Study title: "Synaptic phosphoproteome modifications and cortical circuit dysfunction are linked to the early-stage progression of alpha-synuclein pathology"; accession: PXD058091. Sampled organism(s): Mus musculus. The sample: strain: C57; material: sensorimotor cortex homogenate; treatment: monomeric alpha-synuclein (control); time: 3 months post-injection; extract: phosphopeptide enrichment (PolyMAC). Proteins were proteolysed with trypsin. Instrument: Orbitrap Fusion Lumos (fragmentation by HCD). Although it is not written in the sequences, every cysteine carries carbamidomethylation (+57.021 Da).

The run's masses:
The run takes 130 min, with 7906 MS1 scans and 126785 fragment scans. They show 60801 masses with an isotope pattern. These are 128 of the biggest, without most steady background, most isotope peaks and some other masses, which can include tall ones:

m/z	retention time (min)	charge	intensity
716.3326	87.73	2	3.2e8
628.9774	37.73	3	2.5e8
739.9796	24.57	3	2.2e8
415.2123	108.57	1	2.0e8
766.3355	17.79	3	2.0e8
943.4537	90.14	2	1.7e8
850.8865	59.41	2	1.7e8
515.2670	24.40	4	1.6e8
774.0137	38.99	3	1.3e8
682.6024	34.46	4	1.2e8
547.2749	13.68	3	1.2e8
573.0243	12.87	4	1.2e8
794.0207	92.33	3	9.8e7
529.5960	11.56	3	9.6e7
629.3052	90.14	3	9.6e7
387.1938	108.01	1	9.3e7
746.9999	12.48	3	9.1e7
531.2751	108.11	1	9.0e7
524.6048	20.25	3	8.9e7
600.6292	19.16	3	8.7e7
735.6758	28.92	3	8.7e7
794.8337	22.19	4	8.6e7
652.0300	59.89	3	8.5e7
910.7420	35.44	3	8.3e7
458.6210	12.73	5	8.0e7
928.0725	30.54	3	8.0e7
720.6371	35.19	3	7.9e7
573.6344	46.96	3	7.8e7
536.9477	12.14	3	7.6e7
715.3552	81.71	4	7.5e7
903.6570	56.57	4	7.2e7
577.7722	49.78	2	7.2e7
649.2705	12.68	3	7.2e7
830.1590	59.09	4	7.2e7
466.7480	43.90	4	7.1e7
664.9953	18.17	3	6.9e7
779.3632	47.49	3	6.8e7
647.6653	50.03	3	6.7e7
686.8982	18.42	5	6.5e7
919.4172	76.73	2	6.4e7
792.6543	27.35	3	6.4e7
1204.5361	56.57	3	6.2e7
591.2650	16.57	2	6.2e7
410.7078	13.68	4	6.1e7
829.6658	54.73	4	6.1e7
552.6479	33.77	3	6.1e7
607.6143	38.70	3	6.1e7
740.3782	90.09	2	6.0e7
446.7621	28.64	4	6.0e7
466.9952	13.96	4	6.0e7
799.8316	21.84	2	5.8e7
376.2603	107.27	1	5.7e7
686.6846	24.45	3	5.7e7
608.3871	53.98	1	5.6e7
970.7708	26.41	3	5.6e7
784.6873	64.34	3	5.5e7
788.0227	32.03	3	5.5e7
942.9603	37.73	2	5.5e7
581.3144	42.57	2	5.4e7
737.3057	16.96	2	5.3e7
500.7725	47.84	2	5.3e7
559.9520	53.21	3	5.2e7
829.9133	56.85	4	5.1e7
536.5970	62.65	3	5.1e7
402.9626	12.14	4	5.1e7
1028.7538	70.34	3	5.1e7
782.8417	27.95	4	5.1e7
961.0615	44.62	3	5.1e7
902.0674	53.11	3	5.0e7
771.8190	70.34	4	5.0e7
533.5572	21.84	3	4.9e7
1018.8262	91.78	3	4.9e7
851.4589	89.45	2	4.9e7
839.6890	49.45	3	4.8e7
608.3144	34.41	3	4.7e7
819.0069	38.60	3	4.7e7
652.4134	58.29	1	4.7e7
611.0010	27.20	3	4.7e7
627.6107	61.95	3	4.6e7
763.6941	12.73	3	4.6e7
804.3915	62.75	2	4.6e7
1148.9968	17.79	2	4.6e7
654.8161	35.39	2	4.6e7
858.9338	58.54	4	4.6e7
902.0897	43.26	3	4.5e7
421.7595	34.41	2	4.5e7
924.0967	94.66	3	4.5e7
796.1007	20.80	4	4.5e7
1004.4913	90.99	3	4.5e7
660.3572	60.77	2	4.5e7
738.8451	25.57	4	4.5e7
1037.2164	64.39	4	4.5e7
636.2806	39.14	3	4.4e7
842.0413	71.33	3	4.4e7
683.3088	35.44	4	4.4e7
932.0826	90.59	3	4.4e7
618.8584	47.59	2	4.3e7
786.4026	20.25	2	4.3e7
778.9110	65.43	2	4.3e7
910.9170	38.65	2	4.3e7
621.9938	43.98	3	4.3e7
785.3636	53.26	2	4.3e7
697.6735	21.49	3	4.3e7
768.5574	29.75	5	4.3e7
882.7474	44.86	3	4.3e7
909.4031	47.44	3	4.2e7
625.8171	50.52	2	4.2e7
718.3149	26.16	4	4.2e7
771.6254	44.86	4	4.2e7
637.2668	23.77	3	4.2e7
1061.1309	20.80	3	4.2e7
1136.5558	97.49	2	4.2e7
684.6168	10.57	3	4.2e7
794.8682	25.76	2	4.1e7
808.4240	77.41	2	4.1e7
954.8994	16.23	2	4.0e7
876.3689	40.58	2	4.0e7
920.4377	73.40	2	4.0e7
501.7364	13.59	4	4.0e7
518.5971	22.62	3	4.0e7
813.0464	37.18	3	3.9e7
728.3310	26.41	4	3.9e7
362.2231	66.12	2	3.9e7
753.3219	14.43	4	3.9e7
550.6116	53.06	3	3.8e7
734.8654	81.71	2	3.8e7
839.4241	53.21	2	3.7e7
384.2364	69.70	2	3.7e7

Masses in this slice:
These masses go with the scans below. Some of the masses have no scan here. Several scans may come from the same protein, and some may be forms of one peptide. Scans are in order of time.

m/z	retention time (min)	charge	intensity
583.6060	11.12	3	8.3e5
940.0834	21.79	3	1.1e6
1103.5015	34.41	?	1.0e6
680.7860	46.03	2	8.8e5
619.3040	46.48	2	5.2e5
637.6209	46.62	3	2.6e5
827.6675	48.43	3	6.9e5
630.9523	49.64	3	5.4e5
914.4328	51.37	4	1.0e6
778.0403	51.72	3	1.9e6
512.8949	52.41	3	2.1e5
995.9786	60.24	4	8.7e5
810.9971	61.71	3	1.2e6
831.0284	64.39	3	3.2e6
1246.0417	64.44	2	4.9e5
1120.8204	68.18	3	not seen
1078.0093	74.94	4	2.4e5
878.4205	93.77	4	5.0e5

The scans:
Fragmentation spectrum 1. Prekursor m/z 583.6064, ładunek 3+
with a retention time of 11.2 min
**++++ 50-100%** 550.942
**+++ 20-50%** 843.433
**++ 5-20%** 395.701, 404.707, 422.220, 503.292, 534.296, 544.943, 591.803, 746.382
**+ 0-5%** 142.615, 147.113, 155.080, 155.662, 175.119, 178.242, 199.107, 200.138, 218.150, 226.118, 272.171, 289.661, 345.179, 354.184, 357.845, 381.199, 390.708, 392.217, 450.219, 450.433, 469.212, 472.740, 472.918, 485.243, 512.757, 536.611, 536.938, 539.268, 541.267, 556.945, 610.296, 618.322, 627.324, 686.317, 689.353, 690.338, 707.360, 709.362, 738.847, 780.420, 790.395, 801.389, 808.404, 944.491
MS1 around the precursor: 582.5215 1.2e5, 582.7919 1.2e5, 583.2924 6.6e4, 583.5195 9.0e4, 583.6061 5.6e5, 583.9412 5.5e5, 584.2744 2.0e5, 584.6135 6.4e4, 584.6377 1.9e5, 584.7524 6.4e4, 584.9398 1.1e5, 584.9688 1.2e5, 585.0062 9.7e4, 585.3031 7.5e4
Match: RSHS(ph)KETPGADTQVR
Conf.: 0.95
Protein: Voltage-dependent N-type calcium channel subunit alpha-1B (Cacna1b, O55017)
Peak identities: 155.080 is internal PG; 175.119 is y_1; 199.107 is internal TP; 226.118 is internal PGA; 289.661 is b_5-98(2+); 345.179 is y_6(2+); 354.184 is b_6-98(2+); 381.199 is b_3; 404.707 is b_7-98(2+); 422.220 is y_8(2+); 450.219 is b_4-98; 472.740 is y_9(2+); 503.292 is y_4; 550.942 is p-98(3+); 618.322 is y_5; 689.353 is y_6; 707.360 is b_6-98; 746.382 is y_7; 808.404 is b_7-98; 843.433 is y_8; 944.491 is y_9

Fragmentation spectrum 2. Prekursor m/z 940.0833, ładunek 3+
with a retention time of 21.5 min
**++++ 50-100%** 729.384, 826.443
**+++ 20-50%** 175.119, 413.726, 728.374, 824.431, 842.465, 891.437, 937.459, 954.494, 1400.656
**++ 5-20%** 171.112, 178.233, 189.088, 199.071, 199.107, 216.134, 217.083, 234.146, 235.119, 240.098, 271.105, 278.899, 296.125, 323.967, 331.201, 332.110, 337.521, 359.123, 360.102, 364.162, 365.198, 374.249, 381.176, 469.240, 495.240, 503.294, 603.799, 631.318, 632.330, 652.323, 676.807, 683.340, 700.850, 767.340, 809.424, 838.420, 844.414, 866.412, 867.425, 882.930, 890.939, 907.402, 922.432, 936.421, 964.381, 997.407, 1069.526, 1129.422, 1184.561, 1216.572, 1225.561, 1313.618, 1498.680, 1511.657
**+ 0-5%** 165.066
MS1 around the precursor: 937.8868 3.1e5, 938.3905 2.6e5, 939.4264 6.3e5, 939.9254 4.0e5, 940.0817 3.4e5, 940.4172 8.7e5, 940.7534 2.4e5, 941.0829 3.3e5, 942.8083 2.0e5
Match: SNS(ph)PENRVPTQQSEDDQPPEEAKR
Conf.: 0.75
Other contenders: S(ph)NSPENRVPTQQSEDDQPPEEAKR (0.20)
Too few site-determining ions to place the modification firmly.
Protein: 480-kDa ankyrinG (Ank3, W6PPR4)
Peak identities, assuming the first: 171.112 is internal PT-28; 175.119 is y_1; 189.088 is internal SE-28; 199.071 is internal SE-18; 199.107 is internal PT; 217.083 is internal SE; 271.105 is b_3-98; 332.110 is internal SED; 360.102 is internal EDD; 365.198 is y_6(2+); 374.249 is y_3; 413.726 is y_7(2+); 469.240 is y_8-17(2+); 503.294 is y_4; 632.330 is y_5; 729.384 is y_6; 767.340 is b_7-98; 809.424 is y_7-17; 826.443 is y_7; 866.412 is b_8-98; 937.459 is y_8-17; 954.494 is y_8; 964.381 is b_8; 1069.526 is y_9; 1184.561 is y_10; 1216.572 is y_21-18(2+); 1225.561 is y_21(2+); 1313.618 is y_11; 1400.656 is y_12; 1511.657 is y_13-17

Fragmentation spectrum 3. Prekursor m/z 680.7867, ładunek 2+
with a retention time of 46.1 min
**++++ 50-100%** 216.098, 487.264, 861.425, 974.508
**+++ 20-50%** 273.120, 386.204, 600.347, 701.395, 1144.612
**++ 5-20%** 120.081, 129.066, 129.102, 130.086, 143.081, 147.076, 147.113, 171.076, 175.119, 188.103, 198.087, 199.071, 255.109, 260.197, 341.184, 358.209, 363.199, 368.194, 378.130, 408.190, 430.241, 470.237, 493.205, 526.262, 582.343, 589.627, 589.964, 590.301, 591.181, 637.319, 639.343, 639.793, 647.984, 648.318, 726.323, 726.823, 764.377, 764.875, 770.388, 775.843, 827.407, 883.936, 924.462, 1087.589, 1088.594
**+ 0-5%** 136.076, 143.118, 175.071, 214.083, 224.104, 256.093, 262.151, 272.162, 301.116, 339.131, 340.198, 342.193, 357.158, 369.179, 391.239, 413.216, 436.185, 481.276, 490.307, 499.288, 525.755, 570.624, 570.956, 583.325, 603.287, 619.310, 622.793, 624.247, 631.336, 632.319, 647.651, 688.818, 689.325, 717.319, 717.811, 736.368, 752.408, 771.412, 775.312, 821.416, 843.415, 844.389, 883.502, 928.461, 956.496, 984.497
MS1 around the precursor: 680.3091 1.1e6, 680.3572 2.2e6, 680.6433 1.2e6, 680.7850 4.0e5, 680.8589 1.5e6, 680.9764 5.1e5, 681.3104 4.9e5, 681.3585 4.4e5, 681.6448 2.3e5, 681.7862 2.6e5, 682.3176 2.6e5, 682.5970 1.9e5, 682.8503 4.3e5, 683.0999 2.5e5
Match: (pyro)-QTGS(ph)PGMIYSTR
Conf.: 0.90
Protein: Voltage-gated potassium channel subunit beta-2 (Kcnab2, P62482)
Peak identities: 136.076 is imm(Y); 175.119 is y_1; 339.131 is b_4-98; 363.199 is y_3; 436.185 is b_5-98; 493.205 is b_6-98; 525.755 is y_10-98(2+); 526.262 is y_4; 591.181 is b_6; 624.247 is b_7-98; 639.343 is y_5; 770.388 is y_6; 827.407 is y_7; 924.462 is y_8
Probably co-isolated: NTGIICTIGPASR/2 at m/z 680.36, with 216.098 is b_2; 262.151 is y_2; 273.120 is b_3; 386.204 is b_4; 430.241 is y_4; 487.264 is y_5; 499.288 is b_5; 600.347 is y_6; 701.395 is y_7; 861.425 is y_8; 974.508 is y_9; 1087.589 is y_10; 1144.612 is y_11

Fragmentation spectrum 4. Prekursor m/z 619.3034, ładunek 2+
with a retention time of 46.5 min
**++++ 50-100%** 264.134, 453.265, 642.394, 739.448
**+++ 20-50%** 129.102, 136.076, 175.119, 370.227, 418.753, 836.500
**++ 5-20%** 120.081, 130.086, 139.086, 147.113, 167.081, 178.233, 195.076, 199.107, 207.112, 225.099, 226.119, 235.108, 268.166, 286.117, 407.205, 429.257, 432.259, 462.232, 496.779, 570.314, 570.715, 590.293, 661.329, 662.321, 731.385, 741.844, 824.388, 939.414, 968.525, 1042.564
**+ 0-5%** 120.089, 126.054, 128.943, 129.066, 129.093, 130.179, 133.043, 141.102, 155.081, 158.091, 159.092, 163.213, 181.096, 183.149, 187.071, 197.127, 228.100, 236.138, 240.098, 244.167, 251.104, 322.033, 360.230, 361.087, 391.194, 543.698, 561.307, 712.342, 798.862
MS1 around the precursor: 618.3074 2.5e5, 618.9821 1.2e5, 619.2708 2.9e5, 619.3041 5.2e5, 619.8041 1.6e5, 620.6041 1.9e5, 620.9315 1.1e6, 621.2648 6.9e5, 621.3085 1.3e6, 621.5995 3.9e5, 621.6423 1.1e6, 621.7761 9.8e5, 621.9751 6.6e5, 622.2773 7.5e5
Match: FSS(ph)PPPLAVSR
Conf.: 0.99
Protein: Ras-specific guanine nucleotide-releasing factor 2 (Rasgrf2, P70392)
Peak identities: 120.081 is imm(F); 158.091 is y_1-17; 175.119 is y_1; 207.112 is a_2; 235.108 is b_2; 370.227 is y_7(2+); 418.753 is y_8(2+); 432.259 is y_4; 453.265 is y_9-98(2+); 496.779 is y_10-98(2+); 570.314 is p-98(2+); 642.394 is y_6; 739.448 is y_7; 836.500 is y_8

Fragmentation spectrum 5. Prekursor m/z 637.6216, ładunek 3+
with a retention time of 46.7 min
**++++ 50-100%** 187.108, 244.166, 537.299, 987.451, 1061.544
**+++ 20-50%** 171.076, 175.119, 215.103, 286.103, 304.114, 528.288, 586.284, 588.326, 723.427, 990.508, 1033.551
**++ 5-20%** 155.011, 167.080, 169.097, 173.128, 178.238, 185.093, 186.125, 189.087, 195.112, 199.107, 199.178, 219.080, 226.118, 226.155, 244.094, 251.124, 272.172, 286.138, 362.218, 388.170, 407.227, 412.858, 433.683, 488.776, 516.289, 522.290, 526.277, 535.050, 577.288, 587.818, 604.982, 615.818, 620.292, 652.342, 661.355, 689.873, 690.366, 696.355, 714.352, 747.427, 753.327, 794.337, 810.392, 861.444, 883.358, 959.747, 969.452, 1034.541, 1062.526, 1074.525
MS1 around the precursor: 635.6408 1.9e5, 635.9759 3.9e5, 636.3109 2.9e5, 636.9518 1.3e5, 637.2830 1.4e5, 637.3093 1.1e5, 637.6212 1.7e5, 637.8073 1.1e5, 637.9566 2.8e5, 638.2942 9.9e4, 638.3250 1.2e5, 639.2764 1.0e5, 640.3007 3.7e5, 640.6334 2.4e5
Match: STDMGFTPPSS(ph)PPTRPR
Conf.: 0.80
Other contenders: STDMGFTPPS(ph)SPPTRPR (0.20)
Too few site-determining ions to place the modification firmly.
Protein: Kinesin-like protein KIF21B (Kif21b, Q9QXL1)
Peak identities, assuming the first: 171.076 is b_2-18; 175.119 is y_1; 189.087 is b_2; 272.172 is y_2; 286.103 is b_3-18; 304.114 is b_3; 362.218 is y_6(2+); 488.776 is y_9-98(2+); 537.299 is y_10-98(2+); 586.284 is y_10(2+); 587.818 is y_11-98(2+); 661.355 is y_12-98(2+); 689.873 is y_13-98(2+); 723.427 is y_6

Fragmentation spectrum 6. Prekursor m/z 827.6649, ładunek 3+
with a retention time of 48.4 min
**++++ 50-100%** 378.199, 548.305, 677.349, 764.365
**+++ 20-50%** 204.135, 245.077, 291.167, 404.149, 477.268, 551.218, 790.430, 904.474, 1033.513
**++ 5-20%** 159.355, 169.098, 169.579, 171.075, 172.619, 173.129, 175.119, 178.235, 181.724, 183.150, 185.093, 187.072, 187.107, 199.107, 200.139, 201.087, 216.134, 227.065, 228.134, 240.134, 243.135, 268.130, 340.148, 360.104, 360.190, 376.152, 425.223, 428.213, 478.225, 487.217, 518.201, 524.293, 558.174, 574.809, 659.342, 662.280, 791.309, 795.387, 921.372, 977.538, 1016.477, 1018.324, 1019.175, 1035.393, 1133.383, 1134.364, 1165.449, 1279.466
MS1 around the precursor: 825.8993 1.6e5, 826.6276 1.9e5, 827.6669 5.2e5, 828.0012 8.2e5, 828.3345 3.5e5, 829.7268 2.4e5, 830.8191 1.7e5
Match: SKFDS(ph)DEEDEDAENLEAVSSGK
Conf.: 0.98
Protein: Arginine/serine-rich protein PNISR (Pnisr, A2AJT4)
Peak identities: 187.072 is internal DA; 187.107 is y_2-17; 199.107 is b_2-17; 200.139 is internal NL-28; 201.087 is internal AE; 204.135 is y_2; 216.134 is b_2; 227.065 is internal DE-18; 228.134 is internal NL; 243.135 is internal LE; 245.077 is internal DE; 291.167 is y_3; 360.104 is internal DED; 360.190 is y_4-18; 378.199 is y_4; 428.213 is internal AENL; 477.268 is y_5; 478.225 is b_4; 518.201 is b_9-98(2+); 548.305 is y_6; 659.342 is y_7-18; 662.280 is b_6-98; 677.349 is y_7; 790.430 is y_8; 904.474 is y_9; 1033.513 is y_10; 1035.393 is b_9-98; 1279.466 is b_11-98

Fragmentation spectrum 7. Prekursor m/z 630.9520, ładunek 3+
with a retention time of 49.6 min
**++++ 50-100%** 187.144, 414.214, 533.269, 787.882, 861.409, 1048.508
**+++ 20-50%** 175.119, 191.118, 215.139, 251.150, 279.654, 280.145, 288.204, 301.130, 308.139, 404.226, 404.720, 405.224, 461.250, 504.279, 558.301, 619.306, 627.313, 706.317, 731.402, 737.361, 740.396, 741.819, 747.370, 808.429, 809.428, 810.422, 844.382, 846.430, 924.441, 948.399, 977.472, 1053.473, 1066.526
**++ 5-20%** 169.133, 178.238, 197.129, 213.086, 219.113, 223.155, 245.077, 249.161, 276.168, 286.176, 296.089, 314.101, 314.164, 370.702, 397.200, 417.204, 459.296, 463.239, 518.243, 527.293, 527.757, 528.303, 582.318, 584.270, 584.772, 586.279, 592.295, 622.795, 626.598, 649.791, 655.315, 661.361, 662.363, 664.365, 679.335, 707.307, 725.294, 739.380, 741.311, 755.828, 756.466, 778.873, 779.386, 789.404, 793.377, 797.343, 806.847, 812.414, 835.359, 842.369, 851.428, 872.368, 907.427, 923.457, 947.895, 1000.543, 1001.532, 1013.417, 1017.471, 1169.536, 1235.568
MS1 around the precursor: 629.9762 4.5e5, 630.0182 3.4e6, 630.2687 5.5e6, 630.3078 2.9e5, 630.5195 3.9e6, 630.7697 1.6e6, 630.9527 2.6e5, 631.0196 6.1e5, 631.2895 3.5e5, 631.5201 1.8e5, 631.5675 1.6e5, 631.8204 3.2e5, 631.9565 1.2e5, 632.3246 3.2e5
Match: AFTGREFDELS(ph)PSAQR
Conf.: 0.99
Protein: Sarcoplasmic/endoplasmic reticulum calcium ATPase 2 (Atp2a2, O55143)
Peak identities: 175.119 is y_1; 191.118 is a_2; 219.113 is b_2; 279.654 is y_5(2+); 314.164 is y_6-98(2+); 461.250 is y_4; 558.301 is y_5; 725.294 is y_6; 737.361 is y_13-98(2+); 787.882 is y_14-98(2+); 861.409 is y_15-98(2+); 1053.473 is b_9; 1235.568 is b_11-98

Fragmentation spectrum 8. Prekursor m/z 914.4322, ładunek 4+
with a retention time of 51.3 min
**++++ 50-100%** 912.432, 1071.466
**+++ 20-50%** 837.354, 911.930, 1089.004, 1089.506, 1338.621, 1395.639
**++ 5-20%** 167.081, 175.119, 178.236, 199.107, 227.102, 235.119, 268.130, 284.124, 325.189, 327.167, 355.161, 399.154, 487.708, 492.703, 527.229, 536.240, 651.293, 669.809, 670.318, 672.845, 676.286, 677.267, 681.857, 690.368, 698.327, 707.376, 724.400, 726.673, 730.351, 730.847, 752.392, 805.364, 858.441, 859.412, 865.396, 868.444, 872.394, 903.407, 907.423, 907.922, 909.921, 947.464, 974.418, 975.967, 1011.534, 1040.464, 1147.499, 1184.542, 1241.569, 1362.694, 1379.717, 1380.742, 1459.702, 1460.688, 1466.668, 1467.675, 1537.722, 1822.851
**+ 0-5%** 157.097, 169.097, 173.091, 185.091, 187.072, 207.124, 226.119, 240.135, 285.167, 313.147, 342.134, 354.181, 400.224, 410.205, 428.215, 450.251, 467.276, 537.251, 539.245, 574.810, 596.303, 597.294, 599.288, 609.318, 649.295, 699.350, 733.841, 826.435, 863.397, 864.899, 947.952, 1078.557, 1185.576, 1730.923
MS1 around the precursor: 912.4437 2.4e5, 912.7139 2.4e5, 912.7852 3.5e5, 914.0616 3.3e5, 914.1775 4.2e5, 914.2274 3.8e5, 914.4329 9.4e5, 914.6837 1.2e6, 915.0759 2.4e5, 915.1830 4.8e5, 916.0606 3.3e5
Match: QRS(ph)LEKGPSLSVDPEGAPSTAAGPGLPHGEGSTACR at M+1
Conf.: 0.75
Other contenders: QRSLEKGPSLS(ph)VDPEGAPSTAAGPGLPHGEGSTACR at M+1 (0.15); QRSLEKGPS(ph)LSVDPEGAPSTAAGPGLPHGEGSTACR at M+1 (0.10)
Too few site-determining ions to place the modification firmly.
Protein: Voltage-dependent N-type calcium channel subunit alpha-1B (Cacna1b, O55017)
Peak identities, assuming the first: 157.097 is internal PS-28; 167.081 is internal PS-18; 169.097 is internal AP; 173.091 is internal TA; 175.119 is y_1; 185.091 is internal PS; 187.072 is internal EG; 199.107 is internal PE-28; 207.124 is internal PH-28; 226.119 is internal GAP; 227.102 is internal PE; 235.119 is internal PH; 284.124 is internal PEG; 285.167 is b_2; 325.189 is internal GPGL; 355.161 is internal PEGA; 399.154 is internal DPEG; 428.215 is internal PSTAA; 467.276 is b_4-98; 487.708 is y_9(2+); 527.229 is y_10-18(2+); 536.240 is y_10(2+); 539.245 is internal PEGAPS; 596.303 is b_5-98; 651.293 is y_6; 669.809 is y_13(2+); 672.845 is b_12-18(2+); 676.286 is b_5-18; 677.267 is b_5-17; 690.368 is b_13-98(2+); 698.327 is y_14(2+); 724.400 is b_6-98; 730.351 is b_13-18(2+); 730.847 is b_13-17(2+); 733.841 is y_15(2+); 805.364 is b_6-17; 837.354 is y_8; 863.397 is y_18(2+); 872.394 is b_16-17(2+); 903.407 is y_19-17(2+); 907.423 is b_17-18(2+); 907.922 is b_17-17(2+); 909.921 is p-17(4+); 911.930 is y_19(2+); 912.432 is y_19(2+) 13C; 947.464 is y_20(2+); 974.418 is y_9; 975.967 is y_21(2+); 1040.464 is y_22(2+); 1071.466 is y_10; 1089.004 is y_23(2+); 1089.506 is y_23(2+) 13C; 1184.542 is y_11; 1241.569 is y_12; 1338.621 is y_13; 1362.694 is b_12; 1379.717 is b_13-98; 1395.639 is y_14; 1459.702 is b_13-18; 1460.688 is b_13-17; 1466.668 is y_15; 1467.675 is y_15 13C; 1537.722 is y_16; 1822.851 is y_19

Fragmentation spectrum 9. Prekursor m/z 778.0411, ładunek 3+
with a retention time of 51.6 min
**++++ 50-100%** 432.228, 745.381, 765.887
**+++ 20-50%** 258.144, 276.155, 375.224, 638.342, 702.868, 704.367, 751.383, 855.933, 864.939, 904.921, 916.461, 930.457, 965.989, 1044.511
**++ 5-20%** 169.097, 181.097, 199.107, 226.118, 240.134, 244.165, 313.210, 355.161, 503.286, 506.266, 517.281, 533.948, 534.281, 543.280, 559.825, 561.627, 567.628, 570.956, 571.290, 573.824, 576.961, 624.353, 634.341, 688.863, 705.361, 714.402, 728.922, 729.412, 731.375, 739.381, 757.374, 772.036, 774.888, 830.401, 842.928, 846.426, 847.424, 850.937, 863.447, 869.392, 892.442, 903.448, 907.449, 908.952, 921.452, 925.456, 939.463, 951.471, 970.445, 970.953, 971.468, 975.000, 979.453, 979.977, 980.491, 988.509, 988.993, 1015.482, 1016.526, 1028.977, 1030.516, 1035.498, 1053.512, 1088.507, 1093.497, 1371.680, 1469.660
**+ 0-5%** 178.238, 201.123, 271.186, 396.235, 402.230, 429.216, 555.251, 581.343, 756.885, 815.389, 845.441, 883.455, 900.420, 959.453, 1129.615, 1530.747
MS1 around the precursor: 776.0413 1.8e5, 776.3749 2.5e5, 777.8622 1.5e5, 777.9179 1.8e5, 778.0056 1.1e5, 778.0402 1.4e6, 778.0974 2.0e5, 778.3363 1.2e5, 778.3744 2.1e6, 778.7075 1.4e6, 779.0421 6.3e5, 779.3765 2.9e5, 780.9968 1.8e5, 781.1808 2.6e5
Match: RRPGPSPDGLLEEGS(ph)PTMVEK
Conf.: 0.99
Protein: Anoctamin-8 (Ano8, Q6PB70)
Peak identities: 181.097 is internal PT-18; 199.107 is internal PT; 258.144 is y_2-18; 276.155 is y_2; 313.210 is b_2; 375.224 is y_3; 429.216 is internal PTMV; 432.228 is b_8(2+); 506.266 is y_4; 517.281 is b_10(2+); 573.824 is b_11(2+); 634.341 is b_6-17; 638.342 is b_12(2+); 702.868 is b_13(2+); 704.367 is y_6; 731.375 is b_14(2+); 745.381 is p-98(3+); 765.887 is b_15-98(2+); 772.036 is p-18(3+); 830.401 is y_8-98; 845.441 is b_8-18; 846.426 is b_8-17; 863.447 is b_8; 864.939 is b_17-98(2+); 903.448 is b_9-17; 904.921 is b_17-18(2+); 930.457 is b_18-98(2+); 959.453 is y_9-98; 970.445 is b_18-18(2+); 970.953 is b_18-18(2+) 13C; 979.453 is b_18(2+); 1016.526 is b_10-17; 1028.977 is b_19(2+); 1044.511 is b_20-98(2+); 1088.507 is y_20(2+); 1093.497 is b_20(2+); 1129.615 is b_11-17; 1371.680 is y_13-98; 1469.660 is y_13; 1530.747 is b_15-98

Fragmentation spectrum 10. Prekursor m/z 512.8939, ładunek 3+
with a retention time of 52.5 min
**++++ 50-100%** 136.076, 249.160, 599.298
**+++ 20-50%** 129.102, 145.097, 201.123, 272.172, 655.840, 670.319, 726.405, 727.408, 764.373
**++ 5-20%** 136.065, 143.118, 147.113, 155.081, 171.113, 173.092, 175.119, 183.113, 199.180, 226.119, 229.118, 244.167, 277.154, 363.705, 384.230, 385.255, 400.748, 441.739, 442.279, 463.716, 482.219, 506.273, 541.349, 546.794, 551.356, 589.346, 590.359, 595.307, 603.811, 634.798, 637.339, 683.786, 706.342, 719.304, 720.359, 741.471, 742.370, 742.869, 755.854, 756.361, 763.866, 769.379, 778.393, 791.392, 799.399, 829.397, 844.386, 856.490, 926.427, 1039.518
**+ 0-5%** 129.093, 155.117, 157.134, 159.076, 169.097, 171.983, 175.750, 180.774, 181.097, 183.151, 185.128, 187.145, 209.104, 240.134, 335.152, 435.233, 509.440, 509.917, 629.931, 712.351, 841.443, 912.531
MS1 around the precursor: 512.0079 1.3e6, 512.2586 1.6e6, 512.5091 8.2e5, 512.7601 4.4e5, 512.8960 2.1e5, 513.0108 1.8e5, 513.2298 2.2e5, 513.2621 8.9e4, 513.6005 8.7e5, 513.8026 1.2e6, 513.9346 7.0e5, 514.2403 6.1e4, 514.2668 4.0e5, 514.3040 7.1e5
Match: VAFRGS(ph)DEIFCR
Conf.: 0.90
Protein: Rap guanine nucleotide exchange factor-like 1 (Rapgefl1, Q68EF8)
Peak identities: 143.118 is a_2; 171.113 is b_2; 175.119 is y_1; 335.152 is y_2; 482.219 is y_3; 595.307 is y_4; 634.798 is y_10-98(2+); 670.319 is y_11-98(2+); 683.786 is y_10(2+); 706.342 is y_5-18; 719.304 is y_11(2+); 844.386 is b_8-98

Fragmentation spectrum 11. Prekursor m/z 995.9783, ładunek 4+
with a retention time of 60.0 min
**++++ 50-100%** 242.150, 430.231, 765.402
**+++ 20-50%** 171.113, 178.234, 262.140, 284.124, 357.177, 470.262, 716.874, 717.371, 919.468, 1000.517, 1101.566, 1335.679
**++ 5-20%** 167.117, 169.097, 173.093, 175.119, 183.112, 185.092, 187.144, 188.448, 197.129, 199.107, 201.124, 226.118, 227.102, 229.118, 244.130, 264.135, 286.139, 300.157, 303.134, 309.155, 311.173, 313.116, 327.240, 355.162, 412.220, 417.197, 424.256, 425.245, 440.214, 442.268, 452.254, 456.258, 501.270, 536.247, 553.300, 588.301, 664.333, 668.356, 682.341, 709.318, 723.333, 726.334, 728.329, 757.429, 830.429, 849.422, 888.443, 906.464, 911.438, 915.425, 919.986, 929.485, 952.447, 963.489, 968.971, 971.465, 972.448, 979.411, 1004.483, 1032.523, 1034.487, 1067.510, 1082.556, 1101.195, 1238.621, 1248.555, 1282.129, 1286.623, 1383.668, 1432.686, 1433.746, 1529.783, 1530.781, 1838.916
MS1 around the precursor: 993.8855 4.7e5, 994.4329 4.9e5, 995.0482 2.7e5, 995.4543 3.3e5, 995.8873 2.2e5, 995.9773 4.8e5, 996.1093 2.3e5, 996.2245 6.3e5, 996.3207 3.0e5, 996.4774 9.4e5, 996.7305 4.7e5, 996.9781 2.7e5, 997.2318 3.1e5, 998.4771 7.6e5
Match: IGALDLTNSSSSSSPTTTTHSPAAS(ph)PPPHTAVLESAPADK
Conf.: 0.25
Other contenders: IGALDLTNSSSSSS(ph)PTTTTHSPAASPPPHTAVLESAPADK (0.15); IGALDLTNSSSSSSPTTTTHS(ph)PAASPPPHTAVLESAPADK (0.10); IGALDLTNS(ph)SSSSSPTTTTHSPAASPPPHTAVLESAPADK (0.05); another sequence or form (0.45)
Too few site-determining ions to place the modification firmly.
Protein: Ras-specific guanine nucleotide-releasing factor 2 (Rasgrf2, P70392), if the peptide is right
Peak identities, assuming the first: 169.097 is internal PA; 171.113 is b_2; 173.093 is internal TA; 185.092 is internal SP; 199.107 is internal PT; 201.124 is internal LD-28; 229.118 is internal LD; 242.150 is b_3; 244.130 is y_2-18; 262.140 is y_2; 284.124 is internal PAD; 286.139 is y_6-17(2+); 300.157 is internal ALD; 355.162 is internal APAD; 357.177 is internal GALD; 412.220 is y_4-18; 430.231 is y_4; 442.268 is a_5; 452.254 is b_5-18; 470.262 is b_5; 501.270 is y_5; 588.301 is y_6; 668.356 is y_13(2+); 716.874 is y_14(2+); 717.371 is y_14(2+) 13C; 765.402 is y_15(2+); 830.429 is y_8; 911.438 is y_18-17(2+); 919.468 is y_19-98(2+); 929.485 is y_9; 971.465 is p-98(4+); 1000.517 is y_10; 1101.566 is y_11; 1238.621 is y_12; 1282.129 is y_26-98(2+); 1335.679 is y_13; 1529.783 is y_15; 1530.781 is y_15 13C

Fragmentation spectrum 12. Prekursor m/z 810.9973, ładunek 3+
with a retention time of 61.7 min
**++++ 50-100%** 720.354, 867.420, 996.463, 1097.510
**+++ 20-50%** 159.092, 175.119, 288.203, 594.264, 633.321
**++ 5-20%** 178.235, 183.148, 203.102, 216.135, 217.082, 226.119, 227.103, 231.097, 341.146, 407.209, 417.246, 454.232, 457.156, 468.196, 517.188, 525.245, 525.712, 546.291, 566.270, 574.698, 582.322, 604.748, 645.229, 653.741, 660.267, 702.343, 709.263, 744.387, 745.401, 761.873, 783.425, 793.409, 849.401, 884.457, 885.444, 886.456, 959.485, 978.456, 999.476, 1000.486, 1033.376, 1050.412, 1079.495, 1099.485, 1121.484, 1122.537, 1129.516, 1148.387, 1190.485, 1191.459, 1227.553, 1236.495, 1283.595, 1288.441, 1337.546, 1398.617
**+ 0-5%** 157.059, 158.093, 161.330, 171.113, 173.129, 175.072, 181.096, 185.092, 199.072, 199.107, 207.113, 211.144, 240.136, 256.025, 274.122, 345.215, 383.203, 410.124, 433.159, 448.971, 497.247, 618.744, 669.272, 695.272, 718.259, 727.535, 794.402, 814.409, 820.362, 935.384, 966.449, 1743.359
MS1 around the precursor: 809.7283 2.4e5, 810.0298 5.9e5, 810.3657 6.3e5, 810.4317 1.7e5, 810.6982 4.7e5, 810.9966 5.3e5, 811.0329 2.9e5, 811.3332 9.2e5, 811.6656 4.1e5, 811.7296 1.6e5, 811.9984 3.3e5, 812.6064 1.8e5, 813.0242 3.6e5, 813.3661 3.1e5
Match: SDKGHS(ph)PEDDWTEFSSEEIR
Conf.: 0.98
Protein: 480-kDa ankyrinG (Ank3, W6PPR4)
Peak identities: 158.093 is y_1-17; 159.092 is imm(W); 175.072 is a_2; 175.119 is y_1; 199.072 is internal SE-18; 199.107 is internal PE-28; 203.102 is internal TE-28; 217.082 is internal SE; 227.103 is internal PE; 231.097 is internal TE; 288.203 is y_2; 417.246 is y_3; 433.159 is internal SSEE; 457.156 is internal PEDD; 468.196 is b_9-98(2+); 497.247 is a_5; 517.188 is b_9(2+); 525.245 is b_5; 525.712 is b_10-98(2+); 546.291 is y_4; 574.698 is b_10(2+); 594.264 is b_6-98; 618.744 is b_11-98(2+); 633.321 is y_5; 669.272 is b_12-98(2+); 702.343 is y_6-18; 709.263 is b_12-18(2+); 718.259 is b_12(2+); 720.354 is y_6; 820.362 is b_8-98; 867.420 is y_7; 935.384 is b_9-98; 978.456 is y_8-18; 996.463 is y_8; 1050.412 is b_10-98; 1079.495 is y_9-18; 1097.510 is y_9; 1148.387 is b_10; 1236.495 is b_11-98; 1283.595 is y_10; 1337.546 is b_12-98; 1398.617 is y_11

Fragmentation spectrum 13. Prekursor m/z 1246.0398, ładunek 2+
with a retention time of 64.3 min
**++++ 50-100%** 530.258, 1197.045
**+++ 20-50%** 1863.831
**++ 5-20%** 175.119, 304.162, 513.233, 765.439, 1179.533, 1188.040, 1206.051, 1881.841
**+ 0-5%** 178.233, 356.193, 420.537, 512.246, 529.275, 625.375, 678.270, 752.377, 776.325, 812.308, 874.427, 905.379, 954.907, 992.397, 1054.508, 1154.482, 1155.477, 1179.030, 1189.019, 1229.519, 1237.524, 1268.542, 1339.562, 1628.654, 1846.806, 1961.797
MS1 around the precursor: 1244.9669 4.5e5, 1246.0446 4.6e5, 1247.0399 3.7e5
Match: LQNLRAS(ph)CEALYSEMDPEER
Conf.: 0.99
Protein: Voltage-dependent N-type calcium channel subunit alpha-1B (Cacna1b, O55017)
Peak identities: 175.119 is y_1; 304.162 is y_2; 356.193 is b_3; 512.246 is y_4-18; 513.233 is y_4-17; 530.258 is y_4; 625.375 is b_5; 765.439 is b_7-98; 776.325 is y_6; 905.379 is y_7; 992.397 is y_8; 1054.508 is b_9-98; 1155.477 is y_9; 1197.045 is p-98(2+); 1237.524 is p-17(2+); 1268.542 is y_10; 1339.562 is y_11; 1628.654 is y_13; 1846.806 is b_15; 1863.831 is b_16-98; 1961.797 is b_16

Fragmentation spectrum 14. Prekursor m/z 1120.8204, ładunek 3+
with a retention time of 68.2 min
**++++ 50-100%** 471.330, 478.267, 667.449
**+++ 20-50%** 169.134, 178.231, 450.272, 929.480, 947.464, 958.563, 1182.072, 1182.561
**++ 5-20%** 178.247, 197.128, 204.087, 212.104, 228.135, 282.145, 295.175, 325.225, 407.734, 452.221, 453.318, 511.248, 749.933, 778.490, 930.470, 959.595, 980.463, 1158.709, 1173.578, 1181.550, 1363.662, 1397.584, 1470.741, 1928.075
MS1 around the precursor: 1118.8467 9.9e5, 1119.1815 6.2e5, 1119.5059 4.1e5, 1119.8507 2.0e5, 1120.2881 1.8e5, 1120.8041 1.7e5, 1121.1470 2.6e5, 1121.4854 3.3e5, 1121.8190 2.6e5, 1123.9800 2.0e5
Match: VQPPS(ph)PVPPGAEAS(ph)DSS(ph)DDESLYQPVPVKK
Conf.: 0.15
Other contenders: VQPPS(ph)PVPPGAEASDS(ph)S(ph)DDESLYQPVPVKK (0.15); VQPPS(ph)PVPPGAEAS(ph)DS(ph)SDDESLYQPVPVKK (0.15); another sequence or form (0.55)
Too few site-determining ions to place the modification firmly.
Protein: 480-kDa ankyrinG (Ank3, W6PPR4), if the peptide is right
Peak identities, assuming the first: 228.135 is b_2; 325.225 is internal PVK; 453.318 is y_4-18; 471.330 is y_4; 667.449 is y_6; 778.490 is y_7-17; 958.563 is y_8; 1158.709 is y_10

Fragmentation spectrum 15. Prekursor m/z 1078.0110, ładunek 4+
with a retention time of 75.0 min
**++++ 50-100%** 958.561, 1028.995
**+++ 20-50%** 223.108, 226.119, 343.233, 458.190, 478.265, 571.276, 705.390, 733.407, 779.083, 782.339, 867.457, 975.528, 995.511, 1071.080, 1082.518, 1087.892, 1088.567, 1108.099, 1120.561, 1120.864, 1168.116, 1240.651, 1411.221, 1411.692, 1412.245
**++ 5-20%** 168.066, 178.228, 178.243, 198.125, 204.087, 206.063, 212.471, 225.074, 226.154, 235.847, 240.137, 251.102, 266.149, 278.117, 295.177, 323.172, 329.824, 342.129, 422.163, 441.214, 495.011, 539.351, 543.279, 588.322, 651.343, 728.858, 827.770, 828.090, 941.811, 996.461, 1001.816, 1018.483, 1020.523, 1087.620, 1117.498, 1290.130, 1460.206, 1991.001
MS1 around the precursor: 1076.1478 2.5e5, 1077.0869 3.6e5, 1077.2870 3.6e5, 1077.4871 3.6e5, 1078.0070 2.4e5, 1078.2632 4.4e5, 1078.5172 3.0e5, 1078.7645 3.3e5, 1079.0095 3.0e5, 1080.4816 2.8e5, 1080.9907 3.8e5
Match: SYEPSSGEIPQSQPEDPVS(ph)PKPSPTFMELEPKPTTSSIK
Conf.: 0.85
Other contenders: another sequence or form (0.15)
Protein: 480-kDa ankyrinG (Ank3, W6PPR4)
Peak identities: 223.108 is a_2; 251.102 is b_2; 342.129 is internal PED; 441.214 is internal PQSQ; 458.190 is internal PSSGE; 571.276 is internal PSSGEI; 733.407 is y_7; 958.561 is y_9; 995.511 is y_18(2+); 1087.620 is y_10; 1108.099 is y_20(2+); 1120.561 is y_30(3+); 1240.651 is y_23-98(2+); 1411.221 is y_26-98(2+); 1411.692 is y_25(2+); 1460.206 is y_26(2+)

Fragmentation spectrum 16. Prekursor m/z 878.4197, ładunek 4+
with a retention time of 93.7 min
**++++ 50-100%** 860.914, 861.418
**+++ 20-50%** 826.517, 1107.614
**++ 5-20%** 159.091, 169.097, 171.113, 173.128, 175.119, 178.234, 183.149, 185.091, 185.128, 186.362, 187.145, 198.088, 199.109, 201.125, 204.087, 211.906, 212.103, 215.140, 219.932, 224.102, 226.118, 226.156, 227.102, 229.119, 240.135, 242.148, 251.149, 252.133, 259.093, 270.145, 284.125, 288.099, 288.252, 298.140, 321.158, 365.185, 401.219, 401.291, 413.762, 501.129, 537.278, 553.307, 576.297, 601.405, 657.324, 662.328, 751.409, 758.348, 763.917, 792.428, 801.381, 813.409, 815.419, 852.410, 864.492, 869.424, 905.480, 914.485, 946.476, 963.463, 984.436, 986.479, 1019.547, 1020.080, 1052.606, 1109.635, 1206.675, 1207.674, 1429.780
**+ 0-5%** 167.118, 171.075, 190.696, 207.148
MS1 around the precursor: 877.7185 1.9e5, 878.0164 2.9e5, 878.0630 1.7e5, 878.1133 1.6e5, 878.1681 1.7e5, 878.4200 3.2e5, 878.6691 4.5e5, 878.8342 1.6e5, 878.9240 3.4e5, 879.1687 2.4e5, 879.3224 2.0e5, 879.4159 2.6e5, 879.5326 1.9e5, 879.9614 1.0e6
Match: GLEPGVFTLAEEDDEPEGPPGS(ph)PGPEPQTVLLR at M+1
Conf.: 0.90
Protein: Anoctamin-8 (Ano8, Q6PB70)
Peak identities: 171.113 is b_2; 175.119 is y_1; 252.133 is internal GPP; 284.125 is internal EPG; 401.219 is internal PGVF; 401.291 is y_3; 413.762 is y_7(2+); 553.307 is b_6; 601.405 is y_5; 763.917 is y_15-98(2+); 792.428 is y_16-98(2+); 826.517 is y_7; 905.480 is y_18-98(2+); 914.485 is b_9; 1052.606 is y_9; 1109.635 is y_10; 1206.675 is y_11; 1207.674 is y_11 13C; 1429.780 is y_14-98

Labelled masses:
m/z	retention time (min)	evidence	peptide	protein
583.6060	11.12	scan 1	RSHS(ph)KETPGADTQVR	Cacna1b
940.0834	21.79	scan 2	SNS(ph)PENRVPTQQSEDDQPPEEAKR (site uncertain)	Ank3
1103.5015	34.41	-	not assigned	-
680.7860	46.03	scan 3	(pyro)-QTGS(ph)PGMIYSTR	Kcnab2
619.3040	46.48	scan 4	FSS(ph)PPPLAVSR	Rasgrf2
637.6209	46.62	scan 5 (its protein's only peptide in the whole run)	STDMGFTPPSS(ph)PPTRPR (site uncertain)	Kif21b (rests on one peptide)
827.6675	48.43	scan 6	SKFDS(ph)DEEDEDAENLEAVSSGK	Pnisr
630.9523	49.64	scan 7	AFTGREFDELS(ph)PSAQR	Atp2a2
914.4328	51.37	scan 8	QRS(ph)LEKGPSLSVDPEGAPSTAAGPGLPHGEGSTACR at M+1 (site uncertain)	Cacna1b
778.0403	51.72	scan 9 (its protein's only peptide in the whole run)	RRPGPSPDGLLEEGS(ph)PTMVEK	Ano8 (rests on one peptide)
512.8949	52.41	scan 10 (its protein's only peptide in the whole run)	VAFRGS(ph)DEIFCR	Rapgefl1 (rests on one peptide)
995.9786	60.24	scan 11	IGALDLTNSSSSSSPTTTTHSPAAS(ph)PPPHTAVLESAPADK (only a guess)	Rasgrf2, if the peptide is right
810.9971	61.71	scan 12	SDKGHS(ph)PEDDWTEFSSEEIR	Ank3
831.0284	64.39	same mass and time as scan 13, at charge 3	LQNLRAS(ph)CEALYSEMDPEER	Cacna1b
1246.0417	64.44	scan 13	LQNLRAS(ph)CEALYSEMDPEER	Cacna1b
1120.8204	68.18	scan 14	VQPPS(ph)PVPPGAEAS(ph)DSS(ph)DDESLYQPVPVKK (only a guess)	Ank3, if the peptide is right
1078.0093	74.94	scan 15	SYEPSSGEIPQSQPEDPVS(ph)PKPSPTFMELEPKPTTSSIK	Ank3
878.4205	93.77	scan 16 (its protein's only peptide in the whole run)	GLEPGVFTLAEEDDEPEGPPGS(ph)PGPEPQTVLLR at M+1	Ano8 (rests on one peptide)

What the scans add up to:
- Scans 1, 8 and 13: 3 peptides of Voltage-dependent N-type calcium channel subunit alpha-1B (Cacna1b, O55017). These scans cover residues 777-796, 889-903 and 2054-2089 of its 2327 residues.
- Scans 2, 12 and 15: 3 peptides of 480-kDa ankyrinG (Ank3, W6PPR4). These scans cover residues 1978-1997, 2165-2203 and 2660-2683 of its 4332 residues. Scan 14 may belong here too.
- Scans 9 and 16: 2 peptides of Anoctamin-8 (Ano8, Q6PB70). These scans cover residues 623-676 of its 1060 residues.